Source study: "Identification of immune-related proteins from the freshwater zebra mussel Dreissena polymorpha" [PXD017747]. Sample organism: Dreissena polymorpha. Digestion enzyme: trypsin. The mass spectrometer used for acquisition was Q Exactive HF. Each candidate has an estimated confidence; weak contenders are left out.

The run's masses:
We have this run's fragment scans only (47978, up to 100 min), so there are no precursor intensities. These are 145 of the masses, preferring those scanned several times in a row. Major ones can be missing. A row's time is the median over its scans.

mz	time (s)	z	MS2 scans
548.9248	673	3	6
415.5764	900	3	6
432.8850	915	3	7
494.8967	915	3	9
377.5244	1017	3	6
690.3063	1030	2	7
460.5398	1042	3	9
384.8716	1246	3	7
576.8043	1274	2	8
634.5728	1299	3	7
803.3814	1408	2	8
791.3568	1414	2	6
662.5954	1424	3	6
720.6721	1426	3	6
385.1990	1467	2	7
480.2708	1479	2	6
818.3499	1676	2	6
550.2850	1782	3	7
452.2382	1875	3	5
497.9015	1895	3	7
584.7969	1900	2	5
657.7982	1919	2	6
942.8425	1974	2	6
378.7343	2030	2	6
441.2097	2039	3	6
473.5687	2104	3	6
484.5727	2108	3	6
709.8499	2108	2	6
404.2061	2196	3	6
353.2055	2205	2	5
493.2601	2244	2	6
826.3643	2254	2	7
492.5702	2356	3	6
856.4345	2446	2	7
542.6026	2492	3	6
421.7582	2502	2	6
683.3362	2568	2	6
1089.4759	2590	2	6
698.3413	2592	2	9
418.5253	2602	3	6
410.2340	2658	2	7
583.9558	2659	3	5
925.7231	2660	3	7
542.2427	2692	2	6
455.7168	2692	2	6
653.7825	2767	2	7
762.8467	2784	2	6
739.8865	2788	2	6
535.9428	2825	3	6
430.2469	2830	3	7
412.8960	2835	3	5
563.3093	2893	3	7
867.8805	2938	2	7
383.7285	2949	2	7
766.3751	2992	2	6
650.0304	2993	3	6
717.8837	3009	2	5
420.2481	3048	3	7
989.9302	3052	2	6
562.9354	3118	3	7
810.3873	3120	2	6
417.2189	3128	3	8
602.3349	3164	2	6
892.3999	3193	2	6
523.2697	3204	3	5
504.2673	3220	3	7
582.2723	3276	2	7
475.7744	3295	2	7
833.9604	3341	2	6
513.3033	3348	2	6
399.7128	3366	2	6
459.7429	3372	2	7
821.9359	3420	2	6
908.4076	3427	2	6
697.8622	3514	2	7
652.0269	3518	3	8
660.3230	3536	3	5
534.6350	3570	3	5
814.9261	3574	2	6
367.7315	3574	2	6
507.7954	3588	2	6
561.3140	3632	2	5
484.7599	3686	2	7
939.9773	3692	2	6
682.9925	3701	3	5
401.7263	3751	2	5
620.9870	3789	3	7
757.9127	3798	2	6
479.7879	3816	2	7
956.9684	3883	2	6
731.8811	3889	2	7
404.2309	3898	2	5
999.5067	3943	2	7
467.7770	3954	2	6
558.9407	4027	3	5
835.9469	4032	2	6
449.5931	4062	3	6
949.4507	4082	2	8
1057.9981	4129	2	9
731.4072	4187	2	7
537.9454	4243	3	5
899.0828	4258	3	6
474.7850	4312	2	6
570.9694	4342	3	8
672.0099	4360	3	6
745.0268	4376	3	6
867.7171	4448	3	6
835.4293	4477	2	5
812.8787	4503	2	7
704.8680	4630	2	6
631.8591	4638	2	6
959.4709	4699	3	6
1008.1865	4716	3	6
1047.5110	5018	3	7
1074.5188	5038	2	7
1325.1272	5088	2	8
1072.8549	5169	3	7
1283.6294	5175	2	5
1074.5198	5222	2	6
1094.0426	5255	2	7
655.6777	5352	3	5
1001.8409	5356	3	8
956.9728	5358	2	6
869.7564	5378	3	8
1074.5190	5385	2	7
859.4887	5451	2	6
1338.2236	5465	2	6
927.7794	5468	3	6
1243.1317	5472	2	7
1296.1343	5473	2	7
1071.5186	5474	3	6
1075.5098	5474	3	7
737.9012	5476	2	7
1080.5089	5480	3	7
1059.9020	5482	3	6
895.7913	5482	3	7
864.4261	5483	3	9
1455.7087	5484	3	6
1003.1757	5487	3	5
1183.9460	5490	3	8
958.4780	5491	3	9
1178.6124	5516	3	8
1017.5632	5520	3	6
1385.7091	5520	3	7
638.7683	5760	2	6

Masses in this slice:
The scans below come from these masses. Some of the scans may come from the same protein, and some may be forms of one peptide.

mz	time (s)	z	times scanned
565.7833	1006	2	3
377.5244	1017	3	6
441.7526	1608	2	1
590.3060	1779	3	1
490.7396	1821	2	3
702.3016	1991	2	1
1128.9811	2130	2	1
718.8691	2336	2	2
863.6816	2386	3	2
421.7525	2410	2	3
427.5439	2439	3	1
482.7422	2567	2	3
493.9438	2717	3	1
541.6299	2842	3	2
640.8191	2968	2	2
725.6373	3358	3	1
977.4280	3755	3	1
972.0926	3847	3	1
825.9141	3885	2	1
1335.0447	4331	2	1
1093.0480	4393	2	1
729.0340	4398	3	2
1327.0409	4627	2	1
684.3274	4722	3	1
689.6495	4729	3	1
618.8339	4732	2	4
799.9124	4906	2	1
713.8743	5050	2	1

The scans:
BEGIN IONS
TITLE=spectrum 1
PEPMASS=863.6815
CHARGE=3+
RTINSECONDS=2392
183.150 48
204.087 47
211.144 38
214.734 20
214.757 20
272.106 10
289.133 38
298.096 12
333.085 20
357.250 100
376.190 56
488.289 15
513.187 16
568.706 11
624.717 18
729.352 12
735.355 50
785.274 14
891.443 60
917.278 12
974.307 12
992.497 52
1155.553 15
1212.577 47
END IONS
Interpreted peaks: 183.150 -> int. PL-CO, 211.144 -> int. PL, 289.133 -> int. C[Carbamidomethyl]K, 298.096 -> int. C[Carbamidomethyl]H, 333.085 -> b3, 357.250 -> y3, 488.289 -> y4, 624.717 -> b11^2, 735.355 -> y6, 891.443 -> y8, 992.497 -> y9, 1155.553 -> y10, 1212.577 -> y11
Proposed peptide: GDC[Carbamidomethyl]KGGTC[Carbamidomethyl]HC[Carbamidomethyl]DEGYTGVSC[Carbamidomethyl]MPLK - high

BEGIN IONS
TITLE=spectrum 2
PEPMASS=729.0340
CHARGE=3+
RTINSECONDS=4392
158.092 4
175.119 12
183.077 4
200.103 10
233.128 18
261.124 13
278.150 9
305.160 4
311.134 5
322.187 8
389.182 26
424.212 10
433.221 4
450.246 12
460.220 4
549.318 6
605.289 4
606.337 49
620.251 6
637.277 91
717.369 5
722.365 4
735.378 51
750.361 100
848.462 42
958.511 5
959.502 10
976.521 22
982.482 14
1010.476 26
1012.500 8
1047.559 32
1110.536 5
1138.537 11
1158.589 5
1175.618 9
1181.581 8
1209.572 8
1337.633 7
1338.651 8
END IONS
Interpreted peaks: 158.092 -> y1-NH3, 175.119 -> y1, 200.103 -> int. QA, 233.128 -> int. PY-CO, 261.124 -> int. PY, 305.160 -> y2-NH3, 322.187 -> y2, 389.182 -> int. PYQ, 424.212 -> b7^2, 433.221 -> y3-NH3, 450.246 -> y3, 460.220 -> int. PYQA, 549.318 -> y4, 605.289 -> b10^2, 606.337 -> y5, 620.251 -> b5-NH3, 637.277 -> b5, 717.369 -> y6-H2O, 722.365 -> a6, 735.378 -> y6, 750.361 -> b6, 848.462 -> y7, 958.511 -> y8-H2O, 959.502 -> y8-NH3, 976.521 -> y8, 982.482 -> a8, 1010.476 -> b8, 1047.559 -> y9, 1110.536 -> a9, 1138.537 -> b9, 1158.589 -> y10-NH3, 1175.618 -> y10, 1181.581 -> a10, 1209.572 -> b10, 1337.633 -> b11
Proposed peptide: RMAYDLPYQAQLEGVQFR - very high

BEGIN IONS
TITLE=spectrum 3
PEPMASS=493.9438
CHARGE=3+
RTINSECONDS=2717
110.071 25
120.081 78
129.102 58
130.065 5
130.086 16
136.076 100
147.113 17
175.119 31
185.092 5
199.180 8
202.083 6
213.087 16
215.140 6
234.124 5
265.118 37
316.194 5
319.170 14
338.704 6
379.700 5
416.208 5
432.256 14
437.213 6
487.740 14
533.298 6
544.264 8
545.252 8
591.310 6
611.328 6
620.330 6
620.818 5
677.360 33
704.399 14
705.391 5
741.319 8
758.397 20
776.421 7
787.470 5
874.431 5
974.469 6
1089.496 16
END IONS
Interpreted peaks: 136.076 -> immonium Y, 175.119 -> y1, 319.170 -> y3, 432.256 -> y4, 533.298 -> y5, 591.310 -> b5, 620.330 -> y6, 677.360 -> y7, 704.399 -> b6, 758.397 -> y8-H2O, 776.421 -> y8
Proposed peptide: LGKEYIVGSTLSGR - very high

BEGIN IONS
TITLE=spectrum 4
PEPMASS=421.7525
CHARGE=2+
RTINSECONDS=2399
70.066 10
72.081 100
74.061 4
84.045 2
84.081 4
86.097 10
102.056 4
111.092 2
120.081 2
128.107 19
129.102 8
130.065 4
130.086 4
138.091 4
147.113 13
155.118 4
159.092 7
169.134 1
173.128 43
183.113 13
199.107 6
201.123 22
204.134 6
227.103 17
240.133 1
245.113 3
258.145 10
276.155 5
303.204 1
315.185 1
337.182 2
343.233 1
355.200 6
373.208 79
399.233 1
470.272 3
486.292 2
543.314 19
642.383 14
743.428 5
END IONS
Interpreted peaks: 70.066 -> immonium P, 72.081 -> immonium V, 74.061 -> immonium T, 84.045 -> immonium E-H2O, 84.081 -> immonium K-NH3, 86.097 -> immonium L/I, 102.056 -> immonium E, 129.102 -> y1-H2O, 130.086 -> y1-NH3, 147.113 -> y1, 173.128 -> a2, 183.113 -> b2-H2O, 199.107 -> int. PE-CO, 201.123 -> b2, 227.103 -> int. PE, 258.145 -> y2-H2O, 276.155 -> y2, 355.200 -> y3-H2O, 373.208 -> y3, 486.292 -> y4, 543.314 -> y5, 642.383 -> y6, 743.428 -> y7
Proposed peptide: VTVGLPEK - very high

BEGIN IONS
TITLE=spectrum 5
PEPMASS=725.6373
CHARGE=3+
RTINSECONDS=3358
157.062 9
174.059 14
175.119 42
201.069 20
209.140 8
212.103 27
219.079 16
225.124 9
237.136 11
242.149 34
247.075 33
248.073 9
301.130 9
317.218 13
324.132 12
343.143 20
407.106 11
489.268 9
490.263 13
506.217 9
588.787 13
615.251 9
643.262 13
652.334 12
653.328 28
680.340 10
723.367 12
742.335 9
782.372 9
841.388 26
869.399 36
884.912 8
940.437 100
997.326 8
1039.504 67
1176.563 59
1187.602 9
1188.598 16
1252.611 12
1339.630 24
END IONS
Interpreted peaks: 175.119 -> y1, 209.140 -> int. HV-CO, 212.103 -> int. PN, 219.079 -> a2, 237.136 -> int. HV, 247.075 -> b2, 248.073 -> int. C[Carbamidomethyl]S, 301.130 -> int. YH, 343.143 -> int. PNM, 407.106 -> b3, 490.263 -> y4, 588.787 -> y10^2, 643.262 -> int. PNMYH, 653.328 -> y5, 742.335 -> int. PNMYHV, 782.372 -> y6, 841.388 -> y14^2, 869.399 -> y7, 884.912 -> y15^2, 940.437 -> y8, 1039.504 -> y9, 1176.563 -> y10, 1339.630 -> y11
Proposed peptide: MDC[Carbamidomethyl]SPNMYHVASEYTVDR - very high
Probably mixed in: IQVGTVHADPGM[Oxidation]VQAYGDGLK/3 at m/z 724.70, with 242.149 -> b2, 317.218 -> y3, 489.268 -> y5, 652.334 -> y6, 723.367 -> y7

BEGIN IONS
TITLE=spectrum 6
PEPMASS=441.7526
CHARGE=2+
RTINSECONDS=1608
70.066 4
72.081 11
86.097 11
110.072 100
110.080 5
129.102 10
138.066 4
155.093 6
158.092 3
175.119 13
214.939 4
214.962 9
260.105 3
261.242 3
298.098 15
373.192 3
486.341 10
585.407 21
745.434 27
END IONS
Interpreted peaks: 72.081 -> immonium V, 86.097 -> immonium L/I, 110.072 -> immonium H, 158.092 -> y1-NH3, 175.119 -> y1, 260.105 -> int. C[Carbamidomethyl]V, 298.098 -> b2, 373.192 -> int. C[Carbamidomethyl]VL, 486.341 -> y4, 585.407 -> y5, 745.434 -> y6
Proposed peptide: HC[Carbamidomethyl]VLVVR - very high

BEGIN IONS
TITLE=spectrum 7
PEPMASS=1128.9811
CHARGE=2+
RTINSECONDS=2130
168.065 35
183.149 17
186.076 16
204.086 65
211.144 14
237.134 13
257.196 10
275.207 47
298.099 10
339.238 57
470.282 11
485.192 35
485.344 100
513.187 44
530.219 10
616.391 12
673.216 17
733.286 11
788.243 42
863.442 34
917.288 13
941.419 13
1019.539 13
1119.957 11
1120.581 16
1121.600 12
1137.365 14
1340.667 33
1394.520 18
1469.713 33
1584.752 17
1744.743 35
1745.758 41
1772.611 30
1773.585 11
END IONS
Interpreted peaks: 183.149 -> int. PL-CO, 211.144 -> int. PL, 257.196 -> y2-H2O, 275.207 -> y2, 298.099 -> int. C[Carbamidomethyl]H, 339.238 -> int. PLK, 470.282 -> int. MPLK, 485.192 -> a5, 485.344 -> y4, 513.187 -> b5, 616.391 -> y5, 673.216 -> b6, 788.243 -> b7, 863.442 -> y7, 917.288 -> b8, 941.419 -> y16^2, 1019.539 -> y9, 1120.581 -> y10, 1137.365 -> b10, 1340.667 -> y12, 1394.520 -> b13, 1469.713 -> y13, 1584.752 -> y14, 1772.611 -> b16
Proposed peptide: GGTC[Carbamidomethyl]HC[Carbamidomethyl]DEGYTGVSC[Carbamidomethyl]MPLKK - very high

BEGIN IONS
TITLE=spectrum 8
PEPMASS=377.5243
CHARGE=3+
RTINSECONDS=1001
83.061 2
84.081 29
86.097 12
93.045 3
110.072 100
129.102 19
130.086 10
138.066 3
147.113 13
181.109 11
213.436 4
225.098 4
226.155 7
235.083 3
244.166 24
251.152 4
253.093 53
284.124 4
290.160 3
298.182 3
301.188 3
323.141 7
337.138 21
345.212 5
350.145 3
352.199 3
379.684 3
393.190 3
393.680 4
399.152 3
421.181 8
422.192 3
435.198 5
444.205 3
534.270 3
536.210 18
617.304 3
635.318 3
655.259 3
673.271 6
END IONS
Interpreted peaks: 84.081 -> immonium K-NH3, 86.097 -> immonium L/I, 110.072 -> immonium H, 129.102 -> y1-H2O, 130.086 -> y1-NH3, 147.113 -> y1, 225.098 -> a2, 226.155 -> y2-H2O, 235.083 -> b2-H2O, 244.166 -> y2, 251.152 -> int. HL, 253.093 -> b2, 284.124 -> int. DPA, 298.182 -> y5^2, 337.138 -> b6^2, 345.212 -> y3, 350.145 -> b3, 352.199 -> int. HLT, 393.190 -> a4, 393.680 -> b7^2, 399.152 -> int. DPAD, 421.181 -> b4, 435.198 -> b8-H2O^2, 444.205 -> b8^2, 534.270 -> int. PADHL, 536.210 -> b5, 635.318 -> int. PADHLT, 655.259 -> b6-H2O, 673.271 -> b6
Proposed peptide: HDPADHLTPK - very high

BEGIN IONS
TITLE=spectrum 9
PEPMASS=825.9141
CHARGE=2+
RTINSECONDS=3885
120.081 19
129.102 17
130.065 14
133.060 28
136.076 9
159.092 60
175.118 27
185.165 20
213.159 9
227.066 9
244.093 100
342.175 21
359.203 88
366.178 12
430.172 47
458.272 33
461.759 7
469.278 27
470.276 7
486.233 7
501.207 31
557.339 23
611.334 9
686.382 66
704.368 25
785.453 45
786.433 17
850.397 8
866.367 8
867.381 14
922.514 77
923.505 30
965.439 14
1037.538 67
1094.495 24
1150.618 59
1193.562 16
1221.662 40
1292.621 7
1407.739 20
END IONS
Interpreted peaks: 159.092 -> immonium W, 175.118 -> y1, 227.066 -> b2-NH3, 244.093 -> b2, 342.175 -> y3-NH3, 359.203 -> y3, 366.178 -> int. LDH, 430.172 -> b3, 458.272 -> y4, 461.759 -> y8^2, 486.233 -> int. WALD, 501.207 -> b4, 557.339 -> y5, 611.334 -> y11^2, 686.382 -> y6, 704.368 -> y12^2, 785.453 -> y7, 866.367 -> b7, 922.514 -> y8, 965.439 -> b8, 1037.538 -> y9, 1094.495 -> b9, 1150.618 -> y10, 1193.562 -> b10, 1221.662 -> y11, 1292.621 -> b11, 1407.739 -> y12
Proposed peptide: DQWALDHVEVVPSR - very high

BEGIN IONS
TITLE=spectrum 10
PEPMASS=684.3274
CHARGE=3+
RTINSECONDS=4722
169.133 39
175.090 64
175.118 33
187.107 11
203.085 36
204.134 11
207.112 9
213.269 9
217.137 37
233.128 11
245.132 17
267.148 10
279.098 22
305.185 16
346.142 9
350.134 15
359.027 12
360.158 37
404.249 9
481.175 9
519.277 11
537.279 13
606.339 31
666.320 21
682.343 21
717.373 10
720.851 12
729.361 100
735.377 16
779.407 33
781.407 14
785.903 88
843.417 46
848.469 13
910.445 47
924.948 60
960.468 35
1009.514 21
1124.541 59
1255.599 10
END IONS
Interpreted peaks: no ion series assigned
Proposed peptide: unassigned

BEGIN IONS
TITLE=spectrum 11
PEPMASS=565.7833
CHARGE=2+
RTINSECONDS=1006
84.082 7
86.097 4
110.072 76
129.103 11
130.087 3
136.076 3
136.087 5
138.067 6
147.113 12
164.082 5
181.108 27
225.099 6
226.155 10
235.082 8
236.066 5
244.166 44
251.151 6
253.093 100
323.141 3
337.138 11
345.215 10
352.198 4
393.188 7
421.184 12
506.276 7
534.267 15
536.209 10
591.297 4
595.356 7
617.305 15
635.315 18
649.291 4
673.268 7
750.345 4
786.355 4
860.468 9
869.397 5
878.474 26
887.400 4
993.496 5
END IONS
Same neutral mass as scan 8, in a different charge state and at about the same time. Shared peaks include scan 8's b2, b4, b5, b6, b6^2, y1, y2 and y3.
Interpreted peaks: 84.082 -> immonium K-NH3, 86.097 -> immonium L/I, 110.072 -> immonium H, 129.103 -> y1-H2O, 130.087 -> y1-NH3, 147.113 -> y1, 225.099 -> a2, 226.155 -> y2-H2O, 235.082 -> b2-H2O, 244.166 -> y2, 251.151 -> int. HL, 253.093 -> b2, 337.138 -> b6^2, 345.215 -> y3, 352.198 -> int. HLT, 393.188 -> a4, 421.184 -> b4, 534.267 -> int. PADHL, 536.209 -> b5, 595.356 -> y5, 635.315 -> int. PADHLT, 673.268 -> b6, 786.355 -> b7, 860.468 -> y8-H2O, 869.397 -> b8-H2O, 878.474 -> y8, 887.400 -> b8, 993.496 -> y9
Proposed peptide: HDPADHLTPK - very high

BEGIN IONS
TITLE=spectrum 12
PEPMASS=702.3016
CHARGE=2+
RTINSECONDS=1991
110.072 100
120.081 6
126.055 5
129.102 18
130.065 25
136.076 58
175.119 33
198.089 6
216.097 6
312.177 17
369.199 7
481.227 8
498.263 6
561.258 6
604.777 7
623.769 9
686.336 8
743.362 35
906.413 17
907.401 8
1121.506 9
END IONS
Interpreted peaks: no ion series assigned
Proposed peptide: unassigned

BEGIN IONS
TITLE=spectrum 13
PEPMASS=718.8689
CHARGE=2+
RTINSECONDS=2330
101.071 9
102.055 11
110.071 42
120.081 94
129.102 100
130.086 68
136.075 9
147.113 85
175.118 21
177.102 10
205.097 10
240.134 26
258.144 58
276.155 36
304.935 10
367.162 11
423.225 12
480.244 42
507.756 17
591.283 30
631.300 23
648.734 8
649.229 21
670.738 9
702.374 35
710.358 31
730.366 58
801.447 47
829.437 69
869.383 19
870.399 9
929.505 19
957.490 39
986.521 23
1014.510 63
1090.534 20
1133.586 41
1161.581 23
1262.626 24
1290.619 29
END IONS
Interpreted peaks: 101.071 -> immonium Q, 102.055 -> immonium E, 120.081 -> immonium F, 129.102 -> y1-H2O, 130.086 -> y1-NH3, 147.113 -> y1, 177.102 -> int. GF-CO, 205.097 -> int. GF, 258.144 -> y2-H2O, 276.155 -> y2, 423.225 -> y3, 480.244 -> y4, 507.756 -> b9^2, 591.283 -> y5-NH3, 631.300 -> b5, 702.374 -> a6, 710.358 -> parent-NH3^2, 730.366 -> b6, 829.437 -> b7, 957.490 -> b8, 986.521 -> a9, 1014.510 -> b9, 1133.586 -> a10, 1161.581 -> b10, 1262.626 -> y11-H2O, 1290.619 -> b11
Proposed peptide: RNTVC[Carbamidomethyl]VVQGFEK - very high

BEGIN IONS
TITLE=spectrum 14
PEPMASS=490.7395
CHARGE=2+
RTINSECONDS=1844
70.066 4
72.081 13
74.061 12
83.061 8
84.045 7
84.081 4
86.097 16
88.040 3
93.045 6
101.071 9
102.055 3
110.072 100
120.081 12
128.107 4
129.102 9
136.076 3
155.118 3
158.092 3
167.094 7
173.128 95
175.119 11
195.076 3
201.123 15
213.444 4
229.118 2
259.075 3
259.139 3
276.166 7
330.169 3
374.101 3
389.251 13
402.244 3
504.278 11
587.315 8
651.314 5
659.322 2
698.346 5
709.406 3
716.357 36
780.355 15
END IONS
Interpreted peaks: 72.081 -> immonium V, 74.061 -> a1, 84.045 -> immonium E-H2O, 86.097 -> immonium L/I, 88.040 -> immonium D, 102.055 -> immonium E, 158.092 -> y1-NH3, 173.128 -> a2, 175.119 -> y1, 201.123 -> b2, 229.118 -> int. VE, 259.139 -> y2-NH3, 276.166 -> y2, 330.169 -> b3, 389.251 -> y3, 504.278 -> y4, 587.315 -> y5-CH4SO, 651.314 -> y5, 716.357 -> y6-CH4SO, 780.355 -> y6
Proposed peptide: TVEM[Oxidation]DLTR - moderate; alternatively TVEM[Oxidation]DITR - very low
The sequence fits with Ile and with Leu.

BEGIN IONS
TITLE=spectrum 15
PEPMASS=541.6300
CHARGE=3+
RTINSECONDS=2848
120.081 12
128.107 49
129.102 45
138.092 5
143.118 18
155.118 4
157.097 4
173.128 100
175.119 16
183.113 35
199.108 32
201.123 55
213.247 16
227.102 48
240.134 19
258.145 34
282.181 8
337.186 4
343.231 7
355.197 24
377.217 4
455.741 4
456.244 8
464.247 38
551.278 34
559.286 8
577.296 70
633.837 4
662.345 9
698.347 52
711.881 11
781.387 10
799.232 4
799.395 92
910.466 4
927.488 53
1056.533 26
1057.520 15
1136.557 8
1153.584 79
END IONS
Against scan 4, this peptide measures about 780.38 Da heavier. Shared peaks include that scan's b2. Shifted by that mass: that scan's y1 to 927.488 (y8 here), y2 to 1056.533 (y9 here), y3 to 1153.584 (y10 here).
Interpreted peaks: 120.081 -> immonium F, 129.102 -> int. VG-CO, 157.097 -> int. VG, 173.128 -> a2, 175.119 -> y1, 183.113 -> b2-H2O, 199.108 -> int. PE-CO, 201.123 -> b2, 227.102 -> int. PE, 240.134 -> int. EK-H2O, 258.145 -> int. EK, 282.181 -> b3-H2O, 337.186 -> int. PEK-H2O, 355.197 -> int. PEK, 377.217 -> y3, 456.244 -> int. PEKT, 464.247 -> y4, 551.278 -> y5, 577.296 -> y10^2, 633.837 -> y11^2, 662.345 -> y12^2, 698.347 -> y6, 711.881 -> y13^2, 781.387 -> y7-H2O, 799.395 -> y7, 910.466 -> y8-NH3, 927.488 -> y8, 1056.533 -> y9, 1136.557 -> y10-NH3, 1153.584 -> y10
Proposed peptide: VTVGLPEKTFSSTTR - very high

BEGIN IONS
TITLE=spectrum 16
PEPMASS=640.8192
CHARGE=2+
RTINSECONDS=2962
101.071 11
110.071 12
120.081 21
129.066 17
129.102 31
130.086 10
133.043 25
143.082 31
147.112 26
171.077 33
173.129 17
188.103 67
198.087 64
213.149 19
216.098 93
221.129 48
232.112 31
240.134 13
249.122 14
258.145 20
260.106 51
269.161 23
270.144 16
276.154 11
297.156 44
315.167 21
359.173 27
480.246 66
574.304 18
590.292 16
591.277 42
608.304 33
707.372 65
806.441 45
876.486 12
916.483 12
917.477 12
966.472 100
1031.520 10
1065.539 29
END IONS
Against scan 13, this peptide measures about 156.10 Da lighter. The peaks in common include scan 13's y1, y2 and y4.
Interpreted peaks: 101.071 -> immonium Q, 120.081 -> immonium F, 129.102 -> y1-H2O, 130.086 -> y1-NH3, 133.043 -> immonium C(cam), 147.112 -> y1, 188.103 -> a2, 198.087 -> b2-H2O, 216.098 -> b2, 232.112 -> int. VC[Carbamidomethyl]-CO, 258.145 -> y2-H2O, 260.106 -> int. VC[Carbamidomethyl], 276.154 -> y2, 297.156 -> b3-H2O, 315.167 -> b3, 359.173 -> int. VC[Carbamidomethyl]V, 480.246 -> y4, 590.292 -> y5-H2O, 591.277 -> y5-NH3, 608.304 -> y5, 707.372 -> y6, 806.441 -> y7, 966.472 -> y8, 1065.539 -> y9
Proposed peptide: NTVC[Carbamidomethyl]VVQGFEK - very high

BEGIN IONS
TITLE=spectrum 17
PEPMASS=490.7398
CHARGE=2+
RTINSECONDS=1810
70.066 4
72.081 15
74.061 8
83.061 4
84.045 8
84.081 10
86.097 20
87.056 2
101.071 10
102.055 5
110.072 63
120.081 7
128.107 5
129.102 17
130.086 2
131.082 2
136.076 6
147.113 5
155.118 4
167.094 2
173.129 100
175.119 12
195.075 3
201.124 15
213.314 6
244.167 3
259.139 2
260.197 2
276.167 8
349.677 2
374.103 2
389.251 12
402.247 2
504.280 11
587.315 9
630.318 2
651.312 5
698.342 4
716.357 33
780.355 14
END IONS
Interpreted peaks: 72.081 -> immonium V, 74.061 -> a1, 84.045 -> immonium E-H2O, 86.097 -> immonium L/I, 102.055 -> immonium E, 173.129 -> a2, 175.119 -> y1, 201.124 -> b2, 259.139 -> y2-NH3, 276.167 -> y2, 389.251 -> y3, 504.280 -> y4, 587.315 -> y5-CH4SO, 651.312 -> y5, 716.357 -> y6-CH4SO, 780.355 -> y6
Proposed peptide: TVEM[Oxidation]DLTR - moderate; alternatively TVEM[Oxidation]DITR - very low
The sequence fits with Ile and with Leu.

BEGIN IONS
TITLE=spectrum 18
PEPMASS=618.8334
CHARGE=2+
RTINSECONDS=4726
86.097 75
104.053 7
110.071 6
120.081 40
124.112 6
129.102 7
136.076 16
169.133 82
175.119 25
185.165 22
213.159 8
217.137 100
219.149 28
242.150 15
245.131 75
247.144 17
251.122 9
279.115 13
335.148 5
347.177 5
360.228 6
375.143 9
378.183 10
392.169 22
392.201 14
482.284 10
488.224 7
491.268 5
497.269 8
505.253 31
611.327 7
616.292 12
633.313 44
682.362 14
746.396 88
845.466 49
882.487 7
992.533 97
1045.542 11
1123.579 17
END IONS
Interpreted peaks: 86.097 -> immonium L/I, 104.053 -> immonium M, 120.081 -> immonium F, 175.119 -> y1, 185.165 -> int. VL-CO, 213.159 -> int. VL, 217.137 -> a2, 219.149 -> int. FV-CO, 242.150 -> int. LQ, 245.131 -> b2, 247.144 -> int. FV, 251.122 -> int. MF-CO, 279.115 -> int. MF, 335.148 -> y2, 360.228 -> int. FVL, 375.143 -> y3-NH3, 378.183 -> int. MFV, 392.169 -> y3, 392.201 -> b3, 488.224 -> y4-NH3, 491.268 -> b4, 505.253 -> y4, 616.292 -> y5-NH3, 633.313 -> y5, 746.396 -> y6, 845.466 -> y7, 992.533 -> y8, 1123.579 -> y9
Proposed peptide: IMFVLQIGC[Carbamidomethyl]R - very high

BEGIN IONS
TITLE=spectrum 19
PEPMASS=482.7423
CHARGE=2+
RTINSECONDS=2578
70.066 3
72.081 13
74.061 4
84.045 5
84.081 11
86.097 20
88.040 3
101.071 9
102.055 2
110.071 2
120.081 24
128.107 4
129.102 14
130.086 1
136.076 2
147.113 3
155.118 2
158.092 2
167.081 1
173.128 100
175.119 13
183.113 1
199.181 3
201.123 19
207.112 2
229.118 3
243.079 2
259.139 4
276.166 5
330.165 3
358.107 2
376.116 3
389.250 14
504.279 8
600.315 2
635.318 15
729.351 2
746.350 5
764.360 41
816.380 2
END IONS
Interpreted peaks: 72.081 -> immonium V, 74.061 -> a1, 84.045 -> immonium E-H2O, 86.097 -> immonium L/I, 88.040 -> immonium D, 102.055 -> immonium E, 158.092 -> y1-NH3, 173.128 -> a2, 175.119 -> y1, 183.113 -> b2-H2O, 201.123 -> b2, 229.118 -> int. VE, 259.139 -> y2-NH3, 276.166 -> y2, 330.165 -> b3, 358.107 -> int. EMD-H2O, 376.116 -> int. EMD, 389.250 -> y3, 504.279 -> y4, 635.318 -> y5, 746.350 -> y6-H2O, 764.360 -> y6
Proposed peptide: TVEMDLTR - moderate; alternatively TVEMDITR - very low
The sequence fits with Ile and with Leu.

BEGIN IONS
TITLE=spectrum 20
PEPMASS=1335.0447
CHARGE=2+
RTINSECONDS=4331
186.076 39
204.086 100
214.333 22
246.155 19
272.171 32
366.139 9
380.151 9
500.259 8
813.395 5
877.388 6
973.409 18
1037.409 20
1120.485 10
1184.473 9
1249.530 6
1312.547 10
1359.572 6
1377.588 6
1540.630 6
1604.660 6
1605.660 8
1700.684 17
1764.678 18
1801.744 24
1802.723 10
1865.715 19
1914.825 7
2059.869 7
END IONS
Interpreted peaks: 272.171 -> y2, 500.259 -> y4, 877.388 -> y7, 973.409 -> y8-CH4SO, 1037.409 -> y8, 1120.485 -> y9-CH4SO, 1184.473 -> y9, 1312.547 -> y10, 1377.588 -> y11-CH4SO, 1604.660 -> y12, 1605.660 -> y12+i, 1700.684 -> y13-CH4SO, 1764.678 -> y13, 1865.715 -> y14
Proposed peptide: GSSWEGSLTC[Carbamidomethyl]YEQFC[Carbamidomethyl]ETM[Oxidation]NNPR - high

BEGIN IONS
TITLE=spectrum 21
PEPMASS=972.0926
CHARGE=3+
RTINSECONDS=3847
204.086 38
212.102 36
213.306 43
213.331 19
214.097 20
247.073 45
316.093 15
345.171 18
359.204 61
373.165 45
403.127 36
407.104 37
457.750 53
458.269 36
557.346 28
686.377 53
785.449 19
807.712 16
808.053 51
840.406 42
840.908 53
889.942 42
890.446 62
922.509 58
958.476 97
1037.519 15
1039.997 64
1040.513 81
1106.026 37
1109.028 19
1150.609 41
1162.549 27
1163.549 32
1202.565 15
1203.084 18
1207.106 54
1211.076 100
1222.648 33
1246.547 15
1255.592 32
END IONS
Against scan 5, this peptide measures about 739.37 Da heavier. The peaks in common include that scan's b2 and b3. Moved by the same mass, divided by the ion's charge: that scan's y10^2 to 958.476 (y16^2 here), y14^2 to 1211.076 (y20^2 here).
Interpreted peaks: 247.073 -> b2, 407.104 -> b3, 457.750 -> y7^2, 840.406 -> y14^2, 840.908 -> y14^2+i, 889.942 -> y15^2, 890.446 -> y15^2+i, 958.476 -> y16^2, 1039.997 -> y17^2, 1162.549 -> y19^2, 1202.565 -> y20-NH3^2, 1211.076 -> y20^2
Proposed peptide: MDC[Carbamidomethyl]SPNMYHVASEYTVDRNPVWSR - high
Probably mixed in: WWQPVHGGEGKDQWALDHVEVVPSR/3 at m/z 971.48, with 359.204 -> y3, 373.165 -> b2, 458.269 -> y4, 686.377 -> y6, 785.449 -> y7, 922.509 -> y8

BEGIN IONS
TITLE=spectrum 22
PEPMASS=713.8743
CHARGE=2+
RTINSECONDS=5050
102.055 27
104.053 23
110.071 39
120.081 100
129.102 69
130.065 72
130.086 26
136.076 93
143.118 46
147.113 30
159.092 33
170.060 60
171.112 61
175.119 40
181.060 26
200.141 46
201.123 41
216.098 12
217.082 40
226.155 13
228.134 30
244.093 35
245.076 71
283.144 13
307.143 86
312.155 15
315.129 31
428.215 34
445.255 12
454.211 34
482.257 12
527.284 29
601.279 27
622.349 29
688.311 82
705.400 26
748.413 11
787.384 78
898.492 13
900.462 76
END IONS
Interpreted peaks: 102.055 -> immonium E, 120.081 -> immonium F, 129.102 -> y1-H2O, 130.086 -> y1-NH3, 143.118 -> a2, 147.113 -> y1, 171.112 -> b2, 200.141 -> int. NL-CO, 216.098 -> int. EN-CO, 228.134 -> int. NL, 244.093 -> int. EN, 307.143 -> y2, 315.129 -> int. AEN, 428.215 -> int. AENL, 454.211 -> y3, 527.284 -> b5, 601.279 -> y4, 622.349 -> b6-H2O, 688.311 -> y5, 787.384 -> y6, 900.462 -> y7
Proposed peptide: VAENLIVSFFC[Carbamidomethyl]K - very high

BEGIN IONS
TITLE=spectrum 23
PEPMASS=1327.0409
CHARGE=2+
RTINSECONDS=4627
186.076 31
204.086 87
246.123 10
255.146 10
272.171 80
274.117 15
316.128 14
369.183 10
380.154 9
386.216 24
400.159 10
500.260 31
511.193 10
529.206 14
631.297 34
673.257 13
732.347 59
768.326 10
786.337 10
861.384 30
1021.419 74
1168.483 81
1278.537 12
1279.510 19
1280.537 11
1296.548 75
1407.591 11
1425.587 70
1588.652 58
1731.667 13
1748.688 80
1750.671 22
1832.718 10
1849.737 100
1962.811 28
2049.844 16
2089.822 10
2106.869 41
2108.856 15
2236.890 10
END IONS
Compared with scan 20, the neutral mass is about 16.01 Da lighter. Recurring here: that scan's y2 and y4. Shifted by that mass: scan 20's y7 to 861.384, y8 to 1021.419, y9 to 1168.483, y10 to 1296.548, y12 to 1588.652.
Interpreted peaks: 246.123 -> int. SW-CO, 255.146 -> y2-NH3, 272.171 -> y2, 274.117 -> int. SW, 316.128 -> int. WE, 369.183 -> y3-NH3, 386.216 -> y3, 400.159 -> b4-H2O, 500.260 -> y4, 529.206 -> b5-H2O, 631.297 -> y5, 673.257 -> b7-H2O, 732.347 -> y6, 786.337 -> b8-H2O, 861.384 -> y7, 1021.419 -> y8, 1168.483 -> y9, 1278.537 -> y10-H2O, 1279.510 -> y10-NH3, 1296.548 -> y10, 1407.591 -> y11-H2O, 1425.587 -> y11, 1588.652 -> y12, 1731.667 -> y13-NH3, 1748.688 -> y13, 1832.718 -> y14-NH3, 1849.737 -> y14, 1962.811 -> y15, 2049.844 -> y16, 2089.822 -> y17-NH3, 2106.869 -> y17
Proposed peptide: GSSWEGSLTC[Carbamidomethyl]YEQFC[Carbamidomethyl]ETMNNPR - very high

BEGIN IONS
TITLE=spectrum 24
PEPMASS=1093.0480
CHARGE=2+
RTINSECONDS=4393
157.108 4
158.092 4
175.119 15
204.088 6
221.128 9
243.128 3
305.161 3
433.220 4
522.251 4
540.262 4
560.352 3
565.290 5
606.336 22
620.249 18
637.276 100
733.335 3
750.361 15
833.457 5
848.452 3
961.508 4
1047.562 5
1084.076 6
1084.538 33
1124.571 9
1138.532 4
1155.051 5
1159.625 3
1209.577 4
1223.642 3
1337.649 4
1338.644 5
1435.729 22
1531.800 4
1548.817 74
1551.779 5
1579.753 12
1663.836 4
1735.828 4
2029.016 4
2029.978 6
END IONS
Same neutral mass as scan 2, in a different charge state and at about the same time. Shared peaks include that scan's b6, b9, b10, b11, y1, y5, y7 and y9.
Interpreted peaks: 157.108 -> y1-H2O, 158.092 -> y1-NH3, 175.119 -> y1, 305.161 -> y2-NH3, 433.220 -> y3-NH3, 522.251 -> b4, 606.336 -> y5, 620.249 -> b5-NH3, 637.276 -> b5, 733.335 -> b6-NH3, 750.361 -> b6, 848.452 -> y7, 1047.562 -> y9, 1084.538 -> parent-NH3^2, 1138.532 -> b9, 1209.577 -> b10, 1337.649 -> b11, 1338.644 -> b11+i, 1435.729 -> y12, 1531.800 -> y13-NH3, 1548.817 -> y13, 1579.753 -> b13, 1663.836 -> y14, 1735.828 -> b15, 2029.016 -> y17
Proposed peptide: RMAYDLPYQAQLEGVQFR - very high

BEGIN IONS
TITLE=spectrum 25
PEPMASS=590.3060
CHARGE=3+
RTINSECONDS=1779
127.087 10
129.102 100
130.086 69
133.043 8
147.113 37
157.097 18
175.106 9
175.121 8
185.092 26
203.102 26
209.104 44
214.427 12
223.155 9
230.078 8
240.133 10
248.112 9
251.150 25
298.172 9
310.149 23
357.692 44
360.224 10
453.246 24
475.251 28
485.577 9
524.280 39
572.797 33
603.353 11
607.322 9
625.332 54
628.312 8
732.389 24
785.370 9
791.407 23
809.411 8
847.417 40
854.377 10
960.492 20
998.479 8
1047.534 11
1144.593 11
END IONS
Interpreted peaks: 129.102 -> y1-H2O, 130.086 -> y1-NH3, 147.113 -> y1, 175.106 -> a2, 185.092 -> b2-H2O, 203.102 -> b2, 209.104 -> int. HA, 223.155 -> int. LH-CO, 230.078 -> int. DN, 251.150 -> int. LH, 298.172 -> b3-H2O, 310.149 -> int. HAT, 357.692 -> y6-H2O^2, 360.224 -> y3, 453.246 -> b4, 475.251 -> y4, 524.280 -> b5, 572.797 -> y10^2, 603.353 -> y5, 607.322 -> b6-H2O, 625.332 -> b6, 732.389 -> y6, 791.407 -> b8-H2O, 809.411 -> b8, 847.417 -> y7, 960.492 -> y8, 1047.534 -> y9, 1144.593 -> y10
Proposed peptide: TTLHATPSLDEKDNVK - very high

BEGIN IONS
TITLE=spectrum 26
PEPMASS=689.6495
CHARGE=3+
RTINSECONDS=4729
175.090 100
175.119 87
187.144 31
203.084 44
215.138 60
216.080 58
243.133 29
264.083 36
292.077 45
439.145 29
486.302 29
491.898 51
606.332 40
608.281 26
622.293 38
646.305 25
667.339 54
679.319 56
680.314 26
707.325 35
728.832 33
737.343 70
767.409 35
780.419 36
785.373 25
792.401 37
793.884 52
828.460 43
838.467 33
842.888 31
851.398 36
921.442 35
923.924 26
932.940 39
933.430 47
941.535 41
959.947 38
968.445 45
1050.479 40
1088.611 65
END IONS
Interpreted peaks: 175.090 -> a2, 175.119 -> y1, 203.084 -> b2, 606.332 -> y5, 728.832 -> y12-NH3^2, 737.343 -> y12^2, 785.373 -> y13-NH3^2, 793.884 -> y13^2, 842.888 -> y14-NH3^2, 851.398 -> y14^2, 923.924 -> y15-H2O^2, 968.445 -> y16^2
Proposed peptide: MAYDLPYQAQLEGVQFR + a calcium ion in place of two protons (+37.947 Da) (site open) - low

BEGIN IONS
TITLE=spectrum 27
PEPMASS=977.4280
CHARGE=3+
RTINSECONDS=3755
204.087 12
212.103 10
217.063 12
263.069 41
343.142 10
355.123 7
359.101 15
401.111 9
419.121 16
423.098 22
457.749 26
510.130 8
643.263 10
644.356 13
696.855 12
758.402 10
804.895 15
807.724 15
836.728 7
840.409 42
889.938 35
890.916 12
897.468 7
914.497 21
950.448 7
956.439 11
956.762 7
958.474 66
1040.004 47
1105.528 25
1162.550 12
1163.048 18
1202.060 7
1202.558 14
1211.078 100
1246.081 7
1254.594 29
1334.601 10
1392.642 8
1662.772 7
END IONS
Against scan 21, this peptide measures about 16.01 Da heavier. Shared peaks include scan 21's y7^2, y14^2, y15^2, y16^2, y17^2, y19^2 and y20^2.
Interpreted peaks: 212.103 -> int. PN, 263.069 -> b2, 343.142 -> int. PNM, 359.101 -> b3-CH4SO, 423.098 -> b3, 457.749 -> y7^2, 510.130 -> b4, 643.263 -> int. PNMYH, 644.356 -> y5, 696.855 -> y11^2, 758.402 -> y6, 804.895 -> y13^2, 836.728 -> y21^3, 840.409 -> y14^2, 889.938 -> y15^2, 897.468 -> y7-NH3, 914.497 -> y7, 958.474 -> y16^2, 1040.004 -> y17^2, 1105.528 -> y18^2, 1162.550 -> y19^2, 1163.048 -> y19^2+i, 1202.060 -> y20-H2O^2, 1202.558 -> y20-NH3^2, 1211.078 -> y20^2, 1246.081 -> y21-NH3^2, 1254.594 -> y21^2, 1334.601 -> y22^2, 1662.772 -> y14-NH3
Proposed peptide: M[Oxidation]DC[Carbamidomethyl]SPNMYHVASEYTVDRNPVWSR - very high

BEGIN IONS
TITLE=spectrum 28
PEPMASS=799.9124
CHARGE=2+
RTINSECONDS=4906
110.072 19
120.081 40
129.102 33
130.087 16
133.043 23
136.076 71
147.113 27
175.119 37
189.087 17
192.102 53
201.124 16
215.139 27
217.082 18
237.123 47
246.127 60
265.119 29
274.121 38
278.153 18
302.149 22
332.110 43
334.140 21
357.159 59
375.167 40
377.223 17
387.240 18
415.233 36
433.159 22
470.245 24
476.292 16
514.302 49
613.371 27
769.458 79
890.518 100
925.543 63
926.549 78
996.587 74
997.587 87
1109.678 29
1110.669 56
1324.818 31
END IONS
Interpreted peaks: 120.081 -> immonium F, 129.102 -> y1-H2O, 130.087 -> y1-NH3, 136.076 -> immonium Y, 147.113 -> y1, 237.123 -> a2, 265.119 -> b2, 278.153 -> y2, 302.149 -> int. PFG, 332.110 -> int. SED, 334.140 -> b3-H2O, 377.223 -> y3, 415.233 -> int. IPFG, 433.159 -> int. TSED, 476.292 -> y4, 514.302 -> int. PFGLV, 613.371 -> int. PFGLVV, 890.518 -> y8
Proposed peptide: YTSEDIPFGLVVMK - high
Probably mixed in: C[Carbamidomethyl]ITLLAGVPAAEIIR/2 at m/z 798.96, with 175.119 -> y1, 274.121 -> b2, 375.167 -> b3, 769.458 -> y7, 925.543 -> y9, 996.587 -> y10

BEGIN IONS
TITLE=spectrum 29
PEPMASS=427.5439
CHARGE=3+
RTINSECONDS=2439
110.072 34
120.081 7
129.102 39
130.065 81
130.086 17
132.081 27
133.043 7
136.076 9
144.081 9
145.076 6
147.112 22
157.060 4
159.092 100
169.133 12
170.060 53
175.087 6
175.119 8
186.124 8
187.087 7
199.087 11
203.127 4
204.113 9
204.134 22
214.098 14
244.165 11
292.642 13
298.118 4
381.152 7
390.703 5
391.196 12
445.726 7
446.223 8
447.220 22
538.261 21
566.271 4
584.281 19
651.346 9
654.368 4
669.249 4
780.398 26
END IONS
Interpreted peaks: 110.072 -> immonium H, 129.102 -> y1-H2O, 130.086 -> y1-NH3, 147.112 -> y1, 159.092 -> immonium W, 186.124 -> y2-H2O, 187.087 -> y4-NH3^2, 204.134 -> y2, 292.642 -> y6^2, 381.152 -> int. HGGE, 390.703 -> y8^2, 445.726 -> y9-H2O^2, 446.223 -> b7^2, 447.220 -> y5, 566.271 -> y6-H2O, 584.281 -> y6, 780.398 -> y8
Proposed peptide: WWQPVHGGEGK - very high

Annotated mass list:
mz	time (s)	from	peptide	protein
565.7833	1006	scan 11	HDPADHLTPK	Reelin (A0A9D4FR46)
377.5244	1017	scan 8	HDPADHLTPK	Reelin (A0A9D4FR46)
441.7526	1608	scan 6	HC[Carbamidomethyl]VLVVR	Uncharacterized protein (A0A9D4NGC9)
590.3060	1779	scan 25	TTLHATPSLDEKDNVK	Caspase-8 (A0A9D4DGD4)
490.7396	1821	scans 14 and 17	TVEM[Oxidation]DLTR (I or L uncertain)	Reelin (A0A9D4FR46)
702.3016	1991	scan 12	unlabelled	-
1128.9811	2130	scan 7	GGTC[Carbamidomethyl]HC[Carbamidomethyl]DEGYTGVSC[Carbamidomethyl]MPLKK	Reelin (A0A9D4FR46)
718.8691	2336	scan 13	RNTVC[Carbamidomethyl]VVQGFEK	Uncharacterized protein (A0A9D4NGC9)
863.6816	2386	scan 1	GDC[Carbamidomethyl]KGGTC[Carbamidomethyl]HC[Carbamidomethyl]DEGYTGVSC[Carbamidomethyl]MPLK	Reelin (A0A9D4FR46)
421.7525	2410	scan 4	VTVGLPEK	Reelin (A0A9D4FR46)
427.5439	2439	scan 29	WWQPVHGGEGK	Reelin (A0A9D4FR46)
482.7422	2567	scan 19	TVEMDLTR (I or L uncertain)	Reelin (A0A9D4FR46)
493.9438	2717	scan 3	LGKEYIVGSTLSGR	Opine dehydrogenase domain-containing protein (A0A9D4BGQ0)
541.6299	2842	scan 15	VTVGLPEKTFSSTTR	Reelin (A0A9D4FR46)
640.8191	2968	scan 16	NTVC[Carbamidomethyl]VVQGFEK	Uncharacterized protein (A0A9D4NGC9)
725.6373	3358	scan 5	MDC[Carbamidomethyl]SPNMYHVASEYTVDR	Reelin (A0A9D4FR46)
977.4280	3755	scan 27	M[Oxidation]DC[Carbamidomethyl]SPNMYHVASEYTVDRNPVWSR	Reelin (A0A9D4FR46)
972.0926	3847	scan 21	MDC[Carbamidomethyl]SPNMYHVASEYTVDRNPVWSR	Reelin (A0A9D4FR46)
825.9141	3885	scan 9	DQWALDHVEVVPSR	Reelin (A0A9D4FR46)
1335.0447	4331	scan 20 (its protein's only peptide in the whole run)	GSSWEGSLTC[Carbamidomethyl]YEQFC[Carbamidomethyl]ETM[Oxidation]NNPR	Sushi domain-containing protein (A0A9D4HCE4) (rests on one peptide)
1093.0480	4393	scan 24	RMAYDLPYQAQLEGVQFR	Reelin (A0A9D4FR46)
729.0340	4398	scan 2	RMAYDLPYQAQLEGVQFR	Reelin (A0A9D4FR46)
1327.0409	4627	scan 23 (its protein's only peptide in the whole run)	GSSWEGSLTC[Carbamidomethyl]YEQFC[Carbamidomethyl]ETMNNPR	Sushi domain-containing protein (A0A9D4HCE4) (rests on one peptide)
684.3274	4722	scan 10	unlabelled	-
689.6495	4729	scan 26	MAYDLPYQAQLEGVQFR with a calcium ion in place of two protons (+37.947 Da); the site is not settled (only a guess)	Reelin (A0A9D4FR46), if the peptide is right
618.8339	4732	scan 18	IMFVLQIGC[Carbamidomethyl]R	Reelin (A0A9D4FR46)
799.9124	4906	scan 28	YTSEDIPFGLVVMK	Opine dehydrogenase domain-containing protein (A0A9D4BGQ0)
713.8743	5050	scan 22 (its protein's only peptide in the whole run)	VAENLIVSFFC[Carbamidomethyl]K	Ig-like domain-containing protein (A0A9D4HGE5) (rests on one peptide)

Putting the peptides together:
- Scans 1, 2, 4, 5, 7, 8, 9, 11, 14, 15, 17, 18, 19, 21, 24, 27 and 29: 12 peptides of Reelin (DPMN_131701, A0A9D4FR46). These scans cover residues 1998-2036, 2070-2093, 2147-2154, 2158-2167 and 2204-2256 of its 2271 residues. Scan 26 may belong here too.
- Scans 3 and 28: 2 peptides of Opine dehydrogenase domain-containing protein (DPMN_082281, A0A9D4BGQ0). These scans cover residues 327-340 and 364-377 of its 400 residues.
- Scans 6, 13 and 16: 3 peptides of Uncharacterized protein (DPMN_016832, A0A9D4NGC9). These scans cover residues 249-255 and 352-363 of its 605 residues.